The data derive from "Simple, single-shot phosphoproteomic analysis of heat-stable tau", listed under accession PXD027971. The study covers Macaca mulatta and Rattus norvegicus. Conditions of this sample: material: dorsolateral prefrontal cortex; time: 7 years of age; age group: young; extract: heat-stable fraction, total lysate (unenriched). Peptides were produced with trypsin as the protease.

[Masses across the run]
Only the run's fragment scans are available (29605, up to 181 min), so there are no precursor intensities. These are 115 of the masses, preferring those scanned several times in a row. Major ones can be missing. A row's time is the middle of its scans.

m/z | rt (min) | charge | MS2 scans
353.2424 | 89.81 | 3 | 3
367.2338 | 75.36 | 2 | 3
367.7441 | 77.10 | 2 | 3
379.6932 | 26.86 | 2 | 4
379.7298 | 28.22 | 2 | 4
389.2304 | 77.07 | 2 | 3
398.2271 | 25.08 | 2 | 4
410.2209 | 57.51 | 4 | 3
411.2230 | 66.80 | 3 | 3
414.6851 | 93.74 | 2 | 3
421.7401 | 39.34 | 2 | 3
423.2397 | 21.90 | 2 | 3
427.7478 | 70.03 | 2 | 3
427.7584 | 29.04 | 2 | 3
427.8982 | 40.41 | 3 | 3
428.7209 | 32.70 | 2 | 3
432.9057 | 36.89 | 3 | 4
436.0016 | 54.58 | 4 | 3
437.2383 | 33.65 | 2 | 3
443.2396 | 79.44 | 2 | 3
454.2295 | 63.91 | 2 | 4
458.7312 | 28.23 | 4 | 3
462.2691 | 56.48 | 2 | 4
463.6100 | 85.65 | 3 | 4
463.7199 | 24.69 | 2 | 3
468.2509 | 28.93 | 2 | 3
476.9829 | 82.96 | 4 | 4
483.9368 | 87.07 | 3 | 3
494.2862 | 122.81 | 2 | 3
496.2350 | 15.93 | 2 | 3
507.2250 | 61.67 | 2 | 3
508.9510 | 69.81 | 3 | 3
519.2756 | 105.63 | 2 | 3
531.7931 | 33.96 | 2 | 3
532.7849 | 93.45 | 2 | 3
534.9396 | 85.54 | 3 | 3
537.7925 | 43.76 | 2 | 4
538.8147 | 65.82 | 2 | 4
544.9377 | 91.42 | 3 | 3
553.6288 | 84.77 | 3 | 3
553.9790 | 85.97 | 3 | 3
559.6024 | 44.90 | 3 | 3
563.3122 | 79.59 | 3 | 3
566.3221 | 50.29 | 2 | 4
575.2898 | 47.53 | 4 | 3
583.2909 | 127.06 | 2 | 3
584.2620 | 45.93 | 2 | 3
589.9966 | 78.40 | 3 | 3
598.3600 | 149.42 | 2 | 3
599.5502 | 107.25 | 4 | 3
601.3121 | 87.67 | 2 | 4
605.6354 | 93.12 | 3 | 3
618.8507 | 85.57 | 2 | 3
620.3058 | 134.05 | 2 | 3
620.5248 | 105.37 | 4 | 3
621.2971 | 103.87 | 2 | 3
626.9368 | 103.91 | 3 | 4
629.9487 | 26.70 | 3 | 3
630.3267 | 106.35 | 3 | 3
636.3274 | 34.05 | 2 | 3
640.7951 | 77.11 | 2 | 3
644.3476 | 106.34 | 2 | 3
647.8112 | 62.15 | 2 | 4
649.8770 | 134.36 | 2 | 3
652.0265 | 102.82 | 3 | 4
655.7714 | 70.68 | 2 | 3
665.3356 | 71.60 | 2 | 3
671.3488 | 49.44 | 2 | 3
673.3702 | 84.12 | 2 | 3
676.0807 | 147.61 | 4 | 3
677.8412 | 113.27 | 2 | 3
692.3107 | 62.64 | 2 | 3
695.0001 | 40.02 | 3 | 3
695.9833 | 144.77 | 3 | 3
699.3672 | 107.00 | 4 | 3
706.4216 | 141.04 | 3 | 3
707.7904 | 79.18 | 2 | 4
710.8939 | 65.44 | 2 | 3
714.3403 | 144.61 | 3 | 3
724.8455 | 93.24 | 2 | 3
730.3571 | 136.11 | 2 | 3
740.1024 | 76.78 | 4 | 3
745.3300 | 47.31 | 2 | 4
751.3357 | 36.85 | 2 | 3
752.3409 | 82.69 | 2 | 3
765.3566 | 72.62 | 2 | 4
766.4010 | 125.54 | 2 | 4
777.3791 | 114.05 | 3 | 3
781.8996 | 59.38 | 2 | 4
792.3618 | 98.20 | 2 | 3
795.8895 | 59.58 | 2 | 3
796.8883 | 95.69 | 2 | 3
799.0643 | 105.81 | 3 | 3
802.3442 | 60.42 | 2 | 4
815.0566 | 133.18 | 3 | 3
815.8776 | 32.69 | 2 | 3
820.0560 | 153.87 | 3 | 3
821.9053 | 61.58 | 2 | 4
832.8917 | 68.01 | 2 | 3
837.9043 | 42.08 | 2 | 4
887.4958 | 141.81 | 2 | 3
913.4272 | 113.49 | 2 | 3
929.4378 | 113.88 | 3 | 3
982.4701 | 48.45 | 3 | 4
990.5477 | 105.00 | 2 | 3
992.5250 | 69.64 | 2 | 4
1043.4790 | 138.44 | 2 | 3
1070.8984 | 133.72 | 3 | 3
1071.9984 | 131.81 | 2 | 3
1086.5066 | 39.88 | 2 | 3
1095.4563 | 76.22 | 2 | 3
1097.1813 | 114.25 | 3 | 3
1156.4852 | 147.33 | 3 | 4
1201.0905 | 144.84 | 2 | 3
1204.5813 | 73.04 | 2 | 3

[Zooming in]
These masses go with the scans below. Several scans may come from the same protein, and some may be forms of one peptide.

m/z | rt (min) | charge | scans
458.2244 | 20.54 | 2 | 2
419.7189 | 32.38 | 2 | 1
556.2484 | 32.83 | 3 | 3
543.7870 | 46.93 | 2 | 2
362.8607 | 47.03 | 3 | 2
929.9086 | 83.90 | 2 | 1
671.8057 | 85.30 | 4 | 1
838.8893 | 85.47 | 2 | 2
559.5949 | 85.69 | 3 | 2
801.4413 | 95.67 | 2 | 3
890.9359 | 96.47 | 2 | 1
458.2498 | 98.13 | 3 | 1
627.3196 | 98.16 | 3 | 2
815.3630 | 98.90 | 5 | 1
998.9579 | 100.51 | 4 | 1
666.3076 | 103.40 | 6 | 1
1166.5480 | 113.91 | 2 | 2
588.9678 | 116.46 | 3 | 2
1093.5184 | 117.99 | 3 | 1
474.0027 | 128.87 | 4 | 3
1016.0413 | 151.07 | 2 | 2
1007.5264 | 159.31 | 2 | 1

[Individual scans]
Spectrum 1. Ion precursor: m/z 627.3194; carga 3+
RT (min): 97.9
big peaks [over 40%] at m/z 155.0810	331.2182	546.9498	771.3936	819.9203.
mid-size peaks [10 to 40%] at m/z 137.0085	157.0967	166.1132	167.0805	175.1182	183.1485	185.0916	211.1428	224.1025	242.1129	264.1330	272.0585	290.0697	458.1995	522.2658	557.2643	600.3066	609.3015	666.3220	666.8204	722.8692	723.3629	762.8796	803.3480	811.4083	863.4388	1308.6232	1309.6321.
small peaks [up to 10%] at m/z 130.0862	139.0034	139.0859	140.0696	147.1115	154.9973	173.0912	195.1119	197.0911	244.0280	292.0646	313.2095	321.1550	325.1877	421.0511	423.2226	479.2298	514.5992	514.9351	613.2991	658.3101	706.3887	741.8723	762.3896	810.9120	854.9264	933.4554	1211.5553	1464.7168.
Fragment annotation: 155.0810 b2; 157.0967 internal-PS-CO; 166.1132 y2²⁺; 167.0805 internal-PS-H2O; 175.1182 y1; 183.1485 internal-PL-CO; 185.0916 internal-PS; 195.1119 internal-PP; 211.1428 internal-PL; 224.1025 b3-H2O; 242.1129 b3; 313.2095 y2-H2O; 321.1550 b4-H2O; 325.1877 internal-PLN; 331.2182 y2; 546.9498 y15³⁺; 609.3015 y11²⁺; 613.2991 y5-NH3; 666.3220 y12²⁺; 666.8204 y12²⁺ M+1; 722.8692 y13²⁺; 762.3896 y14-H2O²⁺; 762.8796 y14-NH3²⁺; 771.3936 y14²⁺; 803.3480 y7-NH3; 810.9120 y15-H2O²⁺; 811.4083 y15-NH3²⁺; 819.9203 y15²⁺; 854.9264 y16-NH3²⁺; 863.4388 y16²⁺; 933.4554 y8
Best candidate: GPSPPLNGNILSCSPDRR (99%)
From: Microtubule associated protein 1A (EGK_17426, G7MX09)

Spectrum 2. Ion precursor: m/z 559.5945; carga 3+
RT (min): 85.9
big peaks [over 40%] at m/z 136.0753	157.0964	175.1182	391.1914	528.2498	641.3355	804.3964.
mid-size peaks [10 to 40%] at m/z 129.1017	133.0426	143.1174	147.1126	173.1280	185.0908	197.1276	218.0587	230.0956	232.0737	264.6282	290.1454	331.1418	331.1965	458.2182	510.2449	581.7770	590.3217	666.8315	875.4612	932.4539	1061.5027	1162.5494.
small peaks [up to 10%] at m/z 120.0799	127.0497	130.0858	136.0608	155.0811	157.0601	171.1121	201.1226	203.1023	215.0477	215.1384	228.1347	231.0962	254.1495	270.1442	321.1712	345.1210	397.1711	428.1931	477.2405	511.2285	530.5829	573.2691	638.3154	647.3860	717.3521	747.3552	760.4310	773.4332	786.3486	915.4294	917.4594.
Fragment annotation: 133.0426 immonium C(cam); 136.0753 immonium Y; 143.1174 internal-GL-CO; 157.0964 a2; 171.1121 internal-GL; 175.1182 y1; 185.0908 b2; 197.1276 internal-LT-H2O; 203.1023 internal-TE-CO; 215.1384 internal-LT; 218.0587 internal-C(cam)G; 231.0962 internal-TE; 264.6282 y4²⁺; 290.1454 y2; 321.1712 y5²⁺; 331.1418 internal-C(cam)GL; 345.1210 b3; 391.1914 y3; 428.1931 internal-PC(cam)GL; 458.2182 y7-NH3²⁺; 510.2449 y4-H2O; 511.2285 y4-NH3; 528.2498 y4; 530.5829 y13³⁺; 573.2691 y9-NH3²⁺; 581.7770 y9²⁺; 638.3154 y10²⁺; 641.3355 y5; 666.8315 y11²⁺; 804.3964 y6; 915.4294 y7-NH3; 932.4539 y7; 1061.5027 y8; 1162.5494 y9
Best candidate: SPC(cam)GLTEQYLHTDR (99%)
From: Microtubule associated protein 1A (EGK_17426, G7MX09)

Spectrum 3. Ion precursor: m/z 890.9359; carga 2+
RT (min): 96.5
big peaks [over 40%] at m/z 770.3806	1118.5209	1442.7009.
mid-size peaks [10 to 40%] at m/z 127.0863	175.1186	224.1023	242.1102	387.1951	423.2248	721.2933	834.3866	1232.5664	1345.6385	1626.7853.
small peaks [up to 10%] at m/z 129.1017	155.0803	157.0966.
Compared with scan 1, the neutral mass is about 99.08 Da lighter. Shared peaks include that scan's b2, b3 and y1. Moved by the same mass, divided by the ion's charge: scan 1's y8 to 834.3866 (y7 here), y15²⁺ to 770.3806 (y14²⁺ here).
Fragment annotation: 127.0863 a2; 155.0803 b2; 175.1186 y1; 224.1023 b3-H2O; 242.1102 b3; 387.1951 y3; 721.2933 y6; 770.3806 y14²⁺; 834.3866 y7; 1118.5209 y10; 1232.5664 y11; 1345.6385 y12; 1442.7009 y13; 1626.7853 y15
Best candidate: GPSPPLNGNILSC(cam)SPDR (99%)
From: Microtubule associated protein 1A (EGK_17426, G7MX09)

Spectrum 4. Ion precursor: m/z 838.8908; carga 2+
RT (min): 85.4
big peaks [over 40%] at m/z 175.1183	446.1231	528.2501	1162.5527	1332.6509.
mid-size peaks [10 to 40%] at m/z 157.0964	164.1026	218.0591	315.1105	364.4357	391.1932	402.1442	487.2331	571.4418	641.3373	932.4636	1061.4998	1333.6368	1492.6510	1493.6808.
The same neutral mass as scan 2, in a different charge state. Shared peaks include that scan's y1, y3, y4, y5, y7, y8 and y9.
Fragment annotation: 157.0964 a2; 175.1183 y1; 218.0591 internal-C(cam)G; 315.1105 internal-PC(cam)G; 391.1932 y3; 402.1442 b4; 528.2501 y4; 641.3373 y5; 932.4636 y7; 1061.4998 y8; 1162.5527 y9; 1332.6509 y11
Best candidate: SPC(cam)GLTEQYLHTDR (99%)
From: Microtubule associated protein 1A (EGK_17426, G7MX09)

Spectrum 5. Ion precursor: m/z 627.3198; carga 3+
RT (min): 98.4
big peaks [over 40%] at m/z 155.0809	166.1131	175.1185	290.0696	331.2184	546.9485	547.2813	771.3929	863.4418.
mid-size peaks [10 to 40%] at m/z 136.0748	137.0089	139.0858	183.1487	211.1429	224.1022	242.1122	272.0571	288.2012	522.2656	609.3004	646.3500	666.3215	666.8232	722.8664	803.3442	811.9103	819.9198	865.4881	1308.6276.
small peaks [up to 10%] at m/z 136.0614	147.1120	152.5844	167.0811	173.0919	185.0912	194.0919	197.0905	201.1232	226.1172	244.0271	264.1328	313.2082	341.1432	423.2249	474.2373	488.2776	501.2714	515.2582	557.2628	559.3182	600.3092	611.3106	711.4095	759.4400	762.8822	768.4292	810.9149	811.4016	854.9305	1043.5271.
The same precursor as scan 1. Shared peaks include that scan's y2²⁺, y11²⁺, y12²⁺, y13²⁺, y14²⁺, y15²⁺, y15³⁺ and y16²⁺.
Fragment annotation: 155.0809 b2; 166.1131 y2²⁺; 167.0811 internal-PS-H2O; 175.1185 y1; 183.1487 internal-PL-CO; 185.0912 internal-PS; 201.1232 internal-LS; 211.1429 internal-PL; 224.1022 b3-H2O; 242.1122 b3; 313.2082 y2-H2O; 331.2184 y2; 515.2582 y9-NH3²⁺; 546.9485 y15³⁺; 547.2813 y15³⁺ M+1; 609.3004 y11²⁺; 666.3215 y12²⁺; 666.8232 y12²⁺ M+1; 722.8664 y13²⁺; 762.8822 y14-NH3²⁺; 771.3929 y14²⁺; 803.3442 y7-NH3; 810.9149 y15-H2O²⁺; 811.4016 y15-NH3²⁺; 819.9198 y15²⁺; 863.4418 y16²⁺
Best candidate: GPSPPLNGNILSCSPDRR (90%)
From: Microtubule associated protein 1A (EGK_17426, G7MX09)

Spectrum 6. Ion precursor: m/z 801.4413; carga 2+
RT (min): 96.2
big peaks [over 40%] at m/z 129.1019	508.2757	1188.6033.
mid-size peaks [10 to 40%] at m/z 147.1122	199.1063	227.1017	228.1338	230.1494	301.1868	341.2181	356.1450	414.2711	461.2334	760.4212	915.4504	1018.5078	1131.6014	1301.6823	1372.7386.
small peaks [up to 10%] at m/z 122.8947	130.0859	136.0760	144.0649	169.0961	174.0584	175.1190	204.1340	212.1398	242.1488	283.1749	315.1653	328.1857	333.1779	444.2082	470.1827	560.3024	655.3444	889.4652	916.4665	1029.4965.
Fragment annotation: 129.1019 y1-H2O; 130.0859 y1-NH3; 147.1122 y1; 204.1340 y2; 212.1398 b2-H2O; 228.1338 internal-VQ; 230.1494 b2; 242.1488 internal-ALG; 283.1749 b3-H2O; 301.1868 b3; 315.1653 y3-H2O; 333.1779 y3; 341.2181 internal-LVQ; 414.2711 b4; 444.2082 y4-NH3; 461.2334 y4; 560.3024 y5; 760.4212 y7; 889.4652 y8; 1018.5078 y9; 1131.6014 y10; 1188.6033 y11; 1301.6823 y12; 1372.7386 y13
Best candidate: TKALGLEESLVQEGK (99%)
From: Microtubule associated protein 1A (EGK_17426, G7MX09)

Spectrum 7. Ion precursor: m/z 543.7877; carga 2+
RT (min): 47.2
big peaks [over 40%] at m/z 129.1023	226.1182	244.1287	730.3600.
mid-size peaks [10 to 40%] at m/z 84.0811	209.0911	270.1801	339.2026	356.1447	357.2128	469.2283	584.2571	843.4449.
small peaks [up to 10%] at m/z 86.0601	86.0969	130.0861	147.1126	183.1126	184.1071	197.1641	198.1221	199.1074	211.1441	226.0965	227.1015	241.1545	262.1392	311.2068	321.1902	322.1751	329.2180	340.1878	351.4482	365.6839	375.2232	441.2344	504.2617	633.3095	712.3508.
Fragment annotation: 84.0811 immonium K-NH3; 86.0969 immonium L/I; 129.1023 y1-H2O; 130.0861 y1-NH3; 147.1126 y1; 211.1441 internal-IP; 226.1182 b2-H2O; 227.1015 b2-NH3; 244.1287 b2; 262.1392 y2; 329.2180 a3; 339.2026 b3-H2O; 340.1878 b3-NH3; 356.1447 internal-PEE; 357.2128 b3; 365.6839 y6²⁺; 375.2232 y3; 469.2283 internal-IPEE; 504.2617 y4; 584.2571 internal-PEEID; 633.3095 y5; 712.3508 b6; 730.3600 y6; 843.4449 y7
Best candidate: DKIPEEIDK (99%)
From: Microtubule associated protein 1A (EGK_17426, G7MX09)

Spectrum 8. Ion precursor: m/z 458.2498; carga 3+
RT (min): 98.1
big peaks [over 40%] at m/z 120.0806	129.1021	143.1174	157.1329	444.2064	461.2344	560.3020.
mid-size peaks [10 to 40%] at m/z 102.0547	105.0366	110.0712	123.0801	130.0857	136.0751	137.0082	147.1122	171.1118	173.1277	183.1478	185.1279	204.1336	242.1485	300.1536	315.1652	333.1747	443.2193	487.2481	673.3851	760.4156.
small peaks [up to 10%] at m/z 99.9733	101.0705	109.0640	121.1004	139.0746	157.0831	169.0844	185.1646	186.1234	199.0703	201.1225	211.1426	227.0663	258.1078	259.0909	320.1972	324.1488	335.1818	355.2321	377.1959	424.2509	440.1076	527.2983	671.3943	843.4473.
Relative to scan 6, the neutral mass is about 229.14 Da lighter. Recurring here: scan 6's y1, y2, y3, y4, y5 and y7. Moved by the same mass: scan 6's b4 to 185.1279 (b2 here).
Fragment annotation: 101.0705 immonium Q; 102.0547 immonium E; 129.1021 y1-H2O; 130.0857 y1-NH3; 143.1174 internal-LG-CO; 147.1122 y1; 157.1329 a2; 171.1118 internal-LG; 173.1277 internal-SL-CO; 185.1279 b2; 186.1234 y2-H2O; 201.1225 internal-SL; 204.1336 y2; 242.1485 b3; 258.1078 internal-QE; 259.0909 internal-EE; 300.1536 internal-GLE; 315.1652 y3-H2O; 333.1747 y3; 355.2321 b4; 443.2193 y4-H2O; 444.2064 y4-NH3; 461.2344 y4; 560.3020 y5; 673.3851 y6; 760.4156 y7
Best candidate: ALGLEESLVQEGK (99%)
From: Microtubule associated protein 1A (EGK_17426, G7MX09)

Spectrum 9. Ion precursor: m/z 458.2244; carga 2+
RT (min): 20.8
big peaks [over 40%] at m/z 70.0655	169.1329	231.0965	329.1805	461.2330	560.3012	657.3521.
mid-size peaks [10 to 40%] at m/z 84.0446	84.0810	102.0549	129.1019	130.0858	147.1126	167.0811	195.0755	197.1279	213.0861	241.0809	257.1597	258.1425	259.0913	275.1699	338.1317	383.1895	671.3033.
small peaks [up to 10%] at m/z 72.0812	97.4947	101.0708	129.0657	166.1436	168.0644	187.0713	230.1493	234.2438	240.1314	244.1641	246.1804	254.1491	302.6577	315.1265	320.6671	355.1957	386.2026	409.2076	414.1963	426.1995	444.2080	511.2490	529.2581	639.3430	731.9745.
Fragment annotation: 70.0655 immonium P; 72.0812 immonium V; 84.0446 immonium E-H2O; 84.0810 immonium K-NH3; 101.0708 immonium Q; 102.0549 a1; 129.1019 y1-H2O; 130.0858 y1-NH3; 147.1126 y1; 169.1329 internal-PV-CO; 187.0713 internal-GE; 197.1279 internal-PV; 231.0965 a2; 241.0809 b2-H2O; 254.1491 internal-PVG; 257.1597 y2-H2O; 258.1425 y2-NH3; 259.0913 b2; 275.1699 y2; 315.1265 internal-GEQ; 320.6671 y6-NH3²⁺; 329.1805 y6²⁺; 338.1317 b3-H2O; 383.1895 internal-EPVG; 386.2026 y3-H2O; 414.1963 internal-VGEQ; 444.2080 y4-NH3; 461.2330 y4; 511.2490 internal-PVGEQ; 560.3012 y5; 639.3430 y6-H2O; 657.3521 y6
Best candidate: EEPVGEQK (99%)
From: Microtubule associated protein 1A (EGK_17426, G7MX09)

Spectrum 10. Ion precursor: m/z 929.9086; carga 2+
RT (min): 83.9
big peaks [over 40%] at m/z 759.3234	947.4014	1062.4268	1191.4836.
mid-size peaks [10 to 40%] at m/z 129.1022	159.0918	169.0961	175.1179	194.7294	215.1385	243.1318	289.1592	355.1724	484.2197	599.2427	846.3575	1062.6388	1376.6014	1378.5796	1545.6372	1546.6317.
Fragment annotation: 159.0918 immonium W; 169.0961 internal-AP; 175.1179 y1; 215.1385 a2; 243.1318 b2; 289.1592 y2; 355.1724 internal-PAW; 484.2197 internal-PAWE; 599.2427 internal-PAWED; 759.3234 y6; 846.3575 y7; 947.4014 y8; 1062.4268 y9; 1545.6372 y13; 1546.6317 y13 M+1
Best candidate: ELAPAWEDTSPEQ(deam)DNR (85%) or ELAPAWEDTSPEQDN(deam)R (10%)
From: Microtubule associated protein 1A (EGK_17426, G7MX09)

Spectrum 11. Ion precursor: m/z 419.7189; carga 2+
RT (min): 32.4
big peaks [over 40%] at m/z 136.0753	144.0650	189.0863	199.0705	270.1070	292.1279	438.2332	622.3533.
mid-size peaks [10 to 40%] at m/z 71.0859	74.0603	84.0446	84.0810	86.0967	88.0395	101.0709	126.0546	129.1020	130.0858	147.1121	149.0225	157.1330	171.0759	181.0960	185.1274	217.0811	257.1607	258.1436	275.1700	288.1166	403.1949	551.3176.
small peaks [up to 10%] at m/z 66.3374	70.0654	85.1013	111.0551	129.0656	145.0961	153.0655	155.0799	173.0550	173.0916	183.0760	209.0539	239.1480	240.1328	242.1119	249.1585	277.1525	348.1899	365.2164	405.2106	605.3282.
Fragment annotation: 74.0603 immonium T; 84.0446 immonium Q-NH3; 84.0810 immonium K-NH3; 86.0967 immonium L/I; 88.0395 a1; 101.0709 immonium Q; 129.1020 y1-H2O; 130.0858 y1-NH3; 136.0753 immonium Y; 145.0961 internal-TA-CO; 147.1121 y1; 155.0799 internal-TA-H2O; 157.1330 internal-AI-CO; 173.0916 internal-TA; 185.1274 internal-AI; 189.0863 a2; 199.0705 b2-H2O; 217.0811 b2; 249.1585 internal-IY-CO; 257.1607 y2-H2O; 258.1436 y2-NH3; 270.1070 b3-H2O; 275.1700 y2; 277.1525 internal-IY; 288.1166 b3; 292.1279 internal-YQ; 348.1899 internal-AIY; 405.2106 internal-IYQ; 438.2332 y3; 551.3176 y4; 605.3282 y5-NH3; 622.3533 y5
Best candidate: DTAIYQK (99%)
From: Microtubule associated protein 1A (EGK_17426, G7MX09)

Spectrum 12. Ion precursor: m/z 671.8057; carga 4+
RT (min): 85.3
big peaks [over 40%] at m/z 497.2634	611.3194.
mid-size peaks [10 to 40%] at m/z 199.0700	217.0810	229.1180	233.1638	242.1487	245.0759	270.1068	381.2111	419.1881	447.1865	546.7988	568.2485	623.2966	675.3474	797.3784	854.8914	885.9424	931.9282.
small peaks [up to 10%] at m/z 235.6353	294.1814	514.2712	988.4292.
Fragment annotation: 199.0700 b2-H2O; 217.0810 b2; 229.1180 internal-LD; 245.0759 internal-DE; 270.1068 internal-GPD; 294.1814 internal-VPP; 447.1865 b4-H2O; 497.2634 y8²⁺; 514.2712 y4; 546.7988 y9²⁺; 611.3194 y10²⁺; 675.3474 y11²⁺; 797.3784 y13²⁺; 854.8914 y14²⁺; 931.9282 y16²⁺
Best candidate: ESTFLDEGPDDEQEVPPREHTTR (90%)
From: Microtubule associated protein 1A (EGK_17426, G7MX09)

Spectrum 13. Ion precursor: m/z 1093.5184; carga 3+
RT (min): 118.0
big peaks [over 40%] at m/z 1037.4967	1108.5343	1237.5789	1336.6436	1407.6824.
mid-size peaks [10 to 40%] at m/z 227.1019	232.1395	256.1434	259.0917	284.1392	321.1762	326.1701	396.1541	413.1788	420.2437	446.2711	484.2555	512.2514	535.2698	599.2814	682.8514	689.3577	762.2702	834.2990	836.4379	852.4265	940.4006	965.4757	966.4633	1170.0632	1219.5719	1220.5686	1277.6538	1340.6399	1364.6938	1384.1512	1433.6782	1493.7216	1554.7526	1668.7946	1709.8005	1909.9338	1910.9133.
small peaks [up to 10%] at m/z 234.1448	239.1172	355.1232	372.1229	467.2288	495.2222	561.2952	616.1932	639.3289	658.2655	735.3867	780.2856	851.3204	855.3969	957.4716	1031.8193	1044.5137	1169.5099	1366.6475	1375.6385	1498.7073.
Fragment annotation: 234.1448 y2; 256.1434 a2; 284.1392 b2; 321.1762 y3; 326.1701 internal-PEV; 413.1788 b3; 420.2437 y4; 484.2555 a4; 512.2514 b4; 535.2698 y5; 599.2814 b5; 639.3289 y12²⁺; 658.2655 internal-PEDTQS; 682.8514 y13²⁺; 735.3867 y7; 836.4379 y8; 855.3969 y16²⁺; 940.4006 b8; 965.4757 y9; 1169.5099 b10; 1170.0632 y22²⁺; 1277.6538 y12; 1340.6399 y25²⁺; 1364.6938 y13; 1375.6385 y26-NH3²⁺; 1384.1512 y26²⁺; 1433.6782 y27²⁺; 1493.7216 y14; 1709.8005 y16; 1909.9338 y18
Best candidate: WPEVSPEDTQSLSLSEESPSKETSLDVSSK (99%)
From: Microtubule associated protein 1A (EGK_17426, G7MX09)

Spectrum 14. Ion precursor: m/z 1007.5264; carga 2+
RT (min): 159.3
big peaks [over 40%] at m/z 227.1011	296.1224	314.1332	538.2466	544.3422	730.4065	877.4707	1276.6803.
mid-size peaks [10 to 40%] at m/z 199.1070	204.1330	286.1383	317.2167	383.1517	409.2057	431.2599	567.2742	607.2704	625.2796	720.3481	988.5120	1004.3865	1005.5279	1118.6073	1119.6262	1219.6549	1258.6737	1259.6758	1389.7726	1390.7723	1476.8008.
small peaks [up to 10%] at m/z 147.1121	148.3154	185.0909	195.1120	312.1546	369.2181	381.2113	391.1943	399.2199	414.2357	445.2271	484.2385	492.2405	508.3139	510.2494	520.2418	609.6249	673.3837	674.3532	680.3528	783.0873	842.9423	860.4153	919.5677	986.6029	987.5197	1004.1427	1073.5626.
Fragment annotation: 147.1121 y1; 185.0909 internal-SP; 199.1070 internal-PE-CO; 204.1330 y2; 227.1011 internal-PE; 296.1224 internal-SPE-H2O; 312.1546 b3; 314.1332 internal-SPE; 317.2167 y3; 381.2113 a4; 391.1943 b4-H2O; 409.2057 b4; 414.2357 y4-NH3; 431.2599 y4; 484.2385 internal-PESLG; 510.2494 a5; 520.2418 b5-H2O; 538.2466 b5; 544.3422 y5; 607.2704 b6-H2O; 625.2796 b6; 673.3837 y6; 720.3481 b7-H2O; 730.4065 y7; 842.9423 y16-H2O²⁺; 877.4707 y8; 987.5197 y9-H2O; 988.5120 y9-NH3; 1005.5279 y9; 1118.6073 y10; 1219.6549 y11; 1258.6737 y12-H2O; 1259.6758 y12-H2O M+1; 1276.6803 y12; 1389.7726 y13; 1390.7723 y13 M+1; 1476.8008 y14
Best candidate: (pyro)-QLSPESLGTLQFGELNLGK (99%)
From: Microtubule associated protein 1A (EGK_17426, G7MX09)

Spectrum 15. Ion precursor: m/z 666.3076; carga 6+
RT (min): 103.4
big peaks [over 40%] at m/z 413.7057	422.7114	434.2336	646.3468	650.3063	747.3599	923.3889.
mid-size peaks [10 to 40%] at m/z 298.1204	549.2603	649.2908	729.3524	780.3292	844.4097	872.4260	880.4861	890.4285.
Fragment annotation: 413.7057 y8-H2O²⁺; 422.7114 y8²⁺; 434.2336 y4; 549.2603 y5; 649.2908 b6-H2O; 650.3063 y6; 729.3524 y7-H2O; 747.3599 y7; 780.3292 b7-H2O; 844.4097 y8; 923.3889 b17²⁺
Best candidate: EETGHLMQAEDTSHHAAPMSVPEPHAATVSPPTDGTTR (60%)
From: Microtubule associated protein 1A (EGK_17426, G7MX09), if the peptide is right

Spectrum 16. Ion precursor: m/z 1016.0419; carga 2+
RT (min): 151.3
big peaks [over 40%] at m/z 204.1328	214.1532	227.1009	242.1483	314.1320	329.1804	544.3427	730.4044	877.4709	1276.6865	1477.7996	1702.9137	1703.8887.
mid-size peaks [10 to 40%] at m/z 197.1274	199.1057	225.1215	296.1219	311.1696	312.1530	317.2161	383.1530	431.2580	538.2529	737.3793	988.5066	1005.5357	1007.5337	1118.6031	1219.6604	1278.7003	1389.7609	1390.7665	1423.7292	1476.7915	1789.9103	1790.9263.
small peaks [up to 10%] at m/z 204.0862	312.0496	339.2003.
Compared with scan 14, this peptide measures about 17.03 Da heavier. The peaks in common include scan 14's y7, y8, y9, y10, y11, y12, y13 and y14. Shifted by that mass: that scan's b3 to 329.1804.
Fragment annotation: 199.1057 internal-PE-CO; 204.1328 y2; 214.1532 a2; 225.1215 b2-NH3; 227.1009 internal-PE; 242.1483 b2; 296.1219 internal-SPE-H2O; 311.1696 b3-H2O; 312.1530 b3-NH3; 314.1320 internal-SPE; 317.2161 y3; 329.1804 b3; 431.2580 y4; 538.2529 b5-NH3; 544.3427 y5; 730.4044 y7; 737.3793 b7-H2O; 877.4709 y8; 988.5066 y9-NH3; 1005.5357 y9; 1007.5337 parent-NH3²⁺; 1118.6031 y10; 1219.6604 y11; 1276.6865 y12; 1389.7609 y13; 1390.7665 y13 M+1; 1476.7915 y14; 1789.9103 y17; 1790.9263 y17 M+1
Best candidate: QLSPESLGTLQFGELNLGK (99%)
From: Microtubule associated protein 1A (EGK_17426, G7MX09)

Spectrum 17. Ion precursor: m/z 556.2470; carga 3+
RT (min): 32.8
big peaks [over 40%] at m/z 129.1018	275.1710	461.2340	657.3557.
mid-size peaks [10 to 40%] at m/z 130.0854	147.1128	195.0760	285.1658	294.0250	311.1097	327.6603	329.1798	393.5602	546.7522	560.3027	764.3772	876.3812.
Compared with scan 9, this peptide measures about 751.28 Da heavier. Recurring here: scan 9's y1, y2, y4, y5, y6 and y6²⁺.
Fragment annotation: 129.1018 y1-H2O; 130.0854 y1-NH3; 147.1128 y1; 275.1710 y2; 327.6603 b6-H3PO4²⁺; 329.1798 y6²⁺; 461.2340 y4; 560.3027 y5; 657.3557 y6
Best candidate: ETS(ph)PTREEPVGEQK (70%) or ET(ph)SPTREEPVGEQK (10%)
From: Microtubule associated protein 1A (EGK_17426, G7MX09)

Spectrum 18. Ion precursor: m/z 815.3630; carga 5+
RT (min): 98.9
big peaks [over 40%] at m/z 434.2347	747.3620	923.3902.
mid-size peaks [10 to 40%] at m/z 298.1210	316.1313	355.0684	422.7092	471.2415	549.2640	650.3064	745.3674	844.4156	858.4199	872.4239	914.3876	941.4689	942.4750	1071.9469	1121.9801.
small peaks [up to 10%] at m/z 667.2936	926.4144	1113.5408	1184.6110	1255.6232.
Fragment annotation: 298.1210 internal-PMS-H2O; 316.1313 internal-PMS; 422.7092 y8²⁺; 434.2347 y4; 549.2640 y5; 650.3064 y6; 667.2936 b6; 745.3674 y15-H3PO4²⁺; 747.3620 y7; 844.4156 y8; 858.4199 y17-H3PO4²⁺; 914.3876 b17-H2O²⁺; 923.3902 b17²⁺; 926.4144 b8; 1071.9469 b20-H2O²⁺; 1113.5408 y11-H3PO4; 1121.9801 b21-NH3²⁺; 1184.6110 y12-H3PO4; 1255.6232 y13-H3PO4
Best candidate: EETGHLMQAEDTSHHAAPMSVPEPHAATVS(ph)PPTDGTTR (80%) or EETGHLMQAEDTSHHAAPMSVPEPHAAT(ph)VSPPTDGTTR (10%)
From: Microtubule associated protein 1A (EGK_17426, G7MX09)

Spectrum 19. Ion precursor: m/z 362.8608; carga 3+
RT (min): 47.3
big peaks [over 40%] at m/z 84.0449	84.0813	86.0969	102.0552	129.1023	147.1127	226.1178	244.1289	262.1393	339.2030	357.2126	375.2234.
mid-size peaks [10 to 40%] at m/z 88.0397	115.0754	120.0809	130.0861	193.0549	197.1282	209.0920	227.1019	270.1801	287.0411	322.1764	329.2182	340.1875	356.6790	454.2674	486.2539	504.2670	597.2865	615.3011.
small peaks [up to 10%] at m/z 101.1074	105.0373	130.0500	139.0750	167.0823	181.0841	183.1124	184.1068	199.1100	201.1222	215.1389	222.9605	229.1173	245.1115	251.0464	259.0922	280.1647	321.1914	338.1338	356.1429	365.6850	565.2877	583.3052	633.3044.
Same neutral mass as scan 7, in a different charge state and at about the same time. Recurring here: that scan's b2, b3, y1, y2, y3, y4, y5 and y6²⁺.
Fragment annotation: 84.0449 immonium E-H2O; 84.0813 immonium K-NH3; 86.0969 immonium L/I; 88.0397 a1; 101.1074 immonium K; 102.0552 immonium E; 129.1023 y1-H2O; 130.0861 y1-NH3; 147.1127 y1; 201.1222 internal-ID-CO; 226.1178 b2-H2O; 227.1019 b2-NH3; 229.1173 internal-ID; 244.1289 b2; 245.1115 y2-NH3; 259.0922 internal-EE; 262.1393 y2; 329.2182 a3; 338.1338 internal-PEE-H2O; 339.2030 b3-H2O; 340.1875 b3-NH3; 356.1429 internal-PEE; 356.6790 b6²⁺; 357.2126 b3; 365.6850 y6²⁺; 375.2234 y3; 454.2674 b4; 486.2539 y4-H2O; 504.2670 y4; 583.3052 b5; 615.3011 y5-H2O; 633.3044 y5
Best candidate: DKIPEEIDK (99%)
From: Microtubule associated protein 1A (EGK_17426, G7MX09)

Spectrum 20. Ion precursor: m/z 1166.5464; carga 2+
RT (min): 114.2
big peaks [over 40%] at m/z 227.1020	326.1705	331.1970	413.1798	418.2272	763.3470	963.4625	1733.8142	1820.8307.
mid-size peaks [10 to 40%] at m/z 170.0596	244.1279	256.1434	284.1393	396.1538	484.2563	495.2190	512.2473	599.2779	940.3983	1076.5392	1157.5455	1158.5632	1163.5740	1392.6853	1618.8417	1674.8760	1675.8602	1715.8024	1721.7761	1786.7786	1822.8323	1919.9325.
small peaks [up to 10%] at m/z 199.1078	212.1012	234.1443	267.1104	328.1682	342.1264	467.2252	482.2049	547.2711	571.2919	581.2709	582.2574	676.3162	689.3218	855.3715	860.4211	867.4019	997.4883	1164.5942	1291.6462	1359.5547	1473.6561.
Against scan 13, this peptide measures about 946.46 Da lighter. The peaks in common include that scan's b2, b3, b4, b5, b8 and y2. Shifted by that mass, divided by the ion's charge: scan 13's y12 to 331.1970 (y3 here), y14 to 547.2711 (y5 here), y16 to 763.3470 (y7 here), y18 to 963.4625 (y9 here), y25²⁺ to 867.4019 (y16²⁺ here).
Fragment annotation: 199.1078 internal-PE-CO; 227.1020 internal-PE; 234.1443 y2; 256.1434 a2; 284.1393 b2; 326.1705 internal-PEV; 331.1970 y3; 342.1264 internal-PED; 413.1798 b3; 418.2272 y4; 484.2563 a4; 512.2473 b4; 547.2711 y5; 581.2709 b5-H2O; 599.2779 b5; 676.3162 y6; 763.3470 y7; 867.4019 y16²⁺; 940.3983 b8; 963.4625 y9; 1076.5392 y10; 1157.5455 parent-H2O²⁺; 1163.5740 y11; 1291.6462 y12; 1392.6853 y13; 1715.8024 y16-H2O; 1733.8142 y16; 1820.8307 y17; 1919.9325 y18
Best candidate: WPEVSPEDTQSLSLSEESPSK (99%)
From: Microtubule associated protein 1A (EGK_17426, G7MX09)

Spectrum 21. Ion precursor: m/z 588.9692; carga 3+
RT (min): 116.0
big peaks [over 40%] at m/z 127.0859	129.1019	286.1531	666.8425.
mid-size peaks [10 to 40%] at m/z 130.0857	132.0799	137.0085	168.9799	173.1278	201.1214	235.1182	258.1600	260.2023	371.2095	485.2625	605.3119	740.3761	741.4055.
Fragment annotation: 235.1182 internal-PH; 258.1600 a2; 286.1531 b2; 371.2095 y7²⁺; 485.2625 y9²⁺; 666.8425 y12²⁺; 740.3761 y13²⁺; 741.4055 y7
Best candidate: VWFPHELDGQGARPR (90%)
From: Microtubule associated protein 1A (EGK_17426, G7MX09)

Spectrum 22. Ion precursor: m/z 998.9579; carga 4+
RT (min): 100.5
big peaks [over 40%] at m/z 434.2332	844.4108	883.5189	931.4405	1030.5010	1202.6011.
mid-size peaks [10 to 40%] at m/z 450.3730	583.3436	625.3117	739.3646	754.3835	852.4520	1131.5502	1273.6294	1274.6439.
Fragment annotation: 434.2332 y4; 754.3835 y15²⁺; 844.4108 y8; 931.4405 y9; 1030.5010 y10; 1131.5502 y11; 1202.6011 y12; 1273.6294 y13; 1274.6439 y13 M+1
Best candidate: EETGHLMQAEDTSHHAAPMSVPEPHAATVSPPTDGTTR (60%)
From: Microtubule associated protein 1A (EGK_17426, G7MX09), if the peptide is right

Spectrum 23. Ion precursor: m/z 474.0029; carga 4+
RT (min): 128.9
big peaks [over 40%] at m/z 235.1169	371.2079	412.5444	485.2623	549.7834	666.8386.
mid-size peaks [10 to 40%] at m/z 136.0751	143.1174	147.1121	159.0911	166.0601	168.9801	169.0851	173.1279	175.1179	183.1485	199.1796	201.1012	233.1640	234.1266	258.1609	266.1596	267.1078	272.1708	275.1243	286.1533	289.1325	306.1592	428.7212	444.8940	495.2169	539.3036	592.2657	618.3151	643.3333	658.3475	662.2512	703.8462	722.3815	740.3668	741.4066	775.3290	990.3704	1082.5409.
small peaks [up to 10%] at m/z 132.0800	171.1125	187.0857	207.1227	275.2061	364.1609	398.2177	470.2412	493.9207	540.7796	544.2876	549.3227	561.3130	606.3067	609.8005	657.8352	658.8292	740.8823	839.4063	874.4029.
Relative to scan 21, this peptide measures about 128.10 Da heavier. The peaks in common include scan 21's y7, y7²⁺, y9²⁺, y12²⁺ and y13²⁺.
Fragment annotation: 159.0911 immonium W; 175.1179 y1; 207.1227 internal-PH-CO; 235.1169 internal-PH; 267.1078 internal-HE; 272.1708 y2; 286.1533 y8³⁺; 364.1609 internal-PHE; 371.2079 y7²⁺; 398.2177 b6²⁺; 412.5444 y11³⁺; 428.7212 y8²⁺; 444.8940 y12³⁺; 485.2623 y9²⁺; 493.9207 y13³⁺; 495.2169 internal-HELD; 539.3036 y5-NH3; 540.7796 y10-H2O²⁺; 544.2876 b4-NH3; 549.7834 y10²⁺; 561.3130 b4; 592.2657 internal-PHELD; 609.8005 y11-NH3²⁺; 618.3151 y11²⁺; 657.8352 y12-H2O²⁺; 666.8386 y12²⁺; 740.3668 y13²⁺; 741.4066 y7; 839.4063 y8-NH3
Best candidate: KVWFPHELDGQGARPR (99%)
From: Microtubule associated protein 1A (EGK_17426, G7MX09)

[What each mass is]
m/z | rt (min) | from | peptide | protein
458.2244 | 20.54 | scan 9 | EEPVGEQK | Microtubule associated protein 1A (G7MX09)
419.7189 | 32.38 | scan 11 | DTAIYQK | Microtubule associated protein 1A (G7MX09)
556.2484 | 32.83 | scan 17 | ETS(ph)PTREEPVGEQK (site uncertain) | Microtubule associated protein 1A (G7MX09)
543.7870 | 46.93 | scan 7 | DKIPEEIDK | Microtubule associated protein 1A (G7MX09)
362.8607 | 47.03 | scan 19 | DKIPEEIDK | Microtubule associated protein 1A (G7MX09)
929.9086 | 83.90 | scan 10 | ELAPAWEDTSPEQ(deam)DNR (site uncertain) | Microtubule associated protein 1A (G7MX09)
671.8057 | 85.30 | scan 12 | ESTFLDEGPDDEQEVPPREHTTR | Microtubule associated protein 1A (G7MX09)
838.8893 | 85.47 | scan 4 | SPC(cam)GLTEQYLHTDR | Microtubule associated protein 1A (G7MX09)
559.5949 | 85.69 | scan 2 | SPC(cam)GLTEQYLHTDR | Microtubule associated protein 1A (G7MX09)
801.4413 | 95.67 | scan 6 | TKALGLEESLVQEGK | Microtubule associated protein 1A (G7MX09)
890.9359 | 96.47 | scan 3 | GPSPPLNGNILSC(cam)SPDR | Microtubule associated protein 1A (G7MX09)
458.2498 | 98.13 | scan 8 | ALGLEESLVQEGK | Microtubule associated protein 1A (G7MX09)
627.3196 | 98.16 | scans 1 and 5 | GPSPPLNGNILSCSPDRR | Microtubule associated protein 1A (G7MX09)
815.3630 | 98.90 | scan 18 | EETGHLMQAEDTSHHAAPMSVPEPHAATVS(ph)PPTDGTTR (site uncertain) | Microtubule associated protein 1A (G7MX09)
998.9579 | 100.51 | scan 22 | EETGHLMQAEDTSHHAAPMSVPEPHAATVSPPTDGTTR (uncertain) | Microtubule associated protein 1A (G7MX09), if the peptide is right
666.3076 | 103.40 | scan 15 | EETGHLMQAEDTSHHAAPMSVPEPHAATVSPPTDGTTR (uncertain) | Microtubule associated protein 1A (G7MX09), if the peptide is right
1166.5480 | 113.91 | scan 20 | WPEVSPEDTQSLSLSEESPSK | Microtubule associated protein 1A (G7MX09)
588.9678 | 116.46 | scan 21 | VWFPHELDGQGARPR | Microtubule associated protein 1A (G7MX09)
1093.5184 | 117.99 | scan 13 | WPEVSPEDTQSLSLSEESPSKETSLDVSSK | Microtubule associated protein 1A (G7MX09)
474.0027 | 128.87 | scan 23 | KVWFPHELDGQGARPR | Microtubule associated protein 1A (G7MX09)
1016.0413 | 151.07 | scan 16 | QLSPESLGTLQFGELNLGK | Microtubule associated protein 1A (G7MX09)
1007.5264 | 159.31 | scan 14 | (pyro)-QLSPESLGTLQFGELNLGK | Microtubule associated protein 1A (G7MX09)

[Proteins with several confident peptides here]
- Scans 1, 2, 3, 4, 5, 6, 7, 8, 9, 10, 11, 12, 13, 14, 16, 17, 18, 19, 20, 21 and 23: 17 peptides of Microtubule associated protein 1A (EGK_17426, G7MX09). These scans cover residues 1410-1510, 1623-1629, 1770-1778, 1899-1913, 1933-1962, 1986-2001, 2007-2029 and 2353-2370 of its 2992 residues. Scans 15 and 22 may belong here too.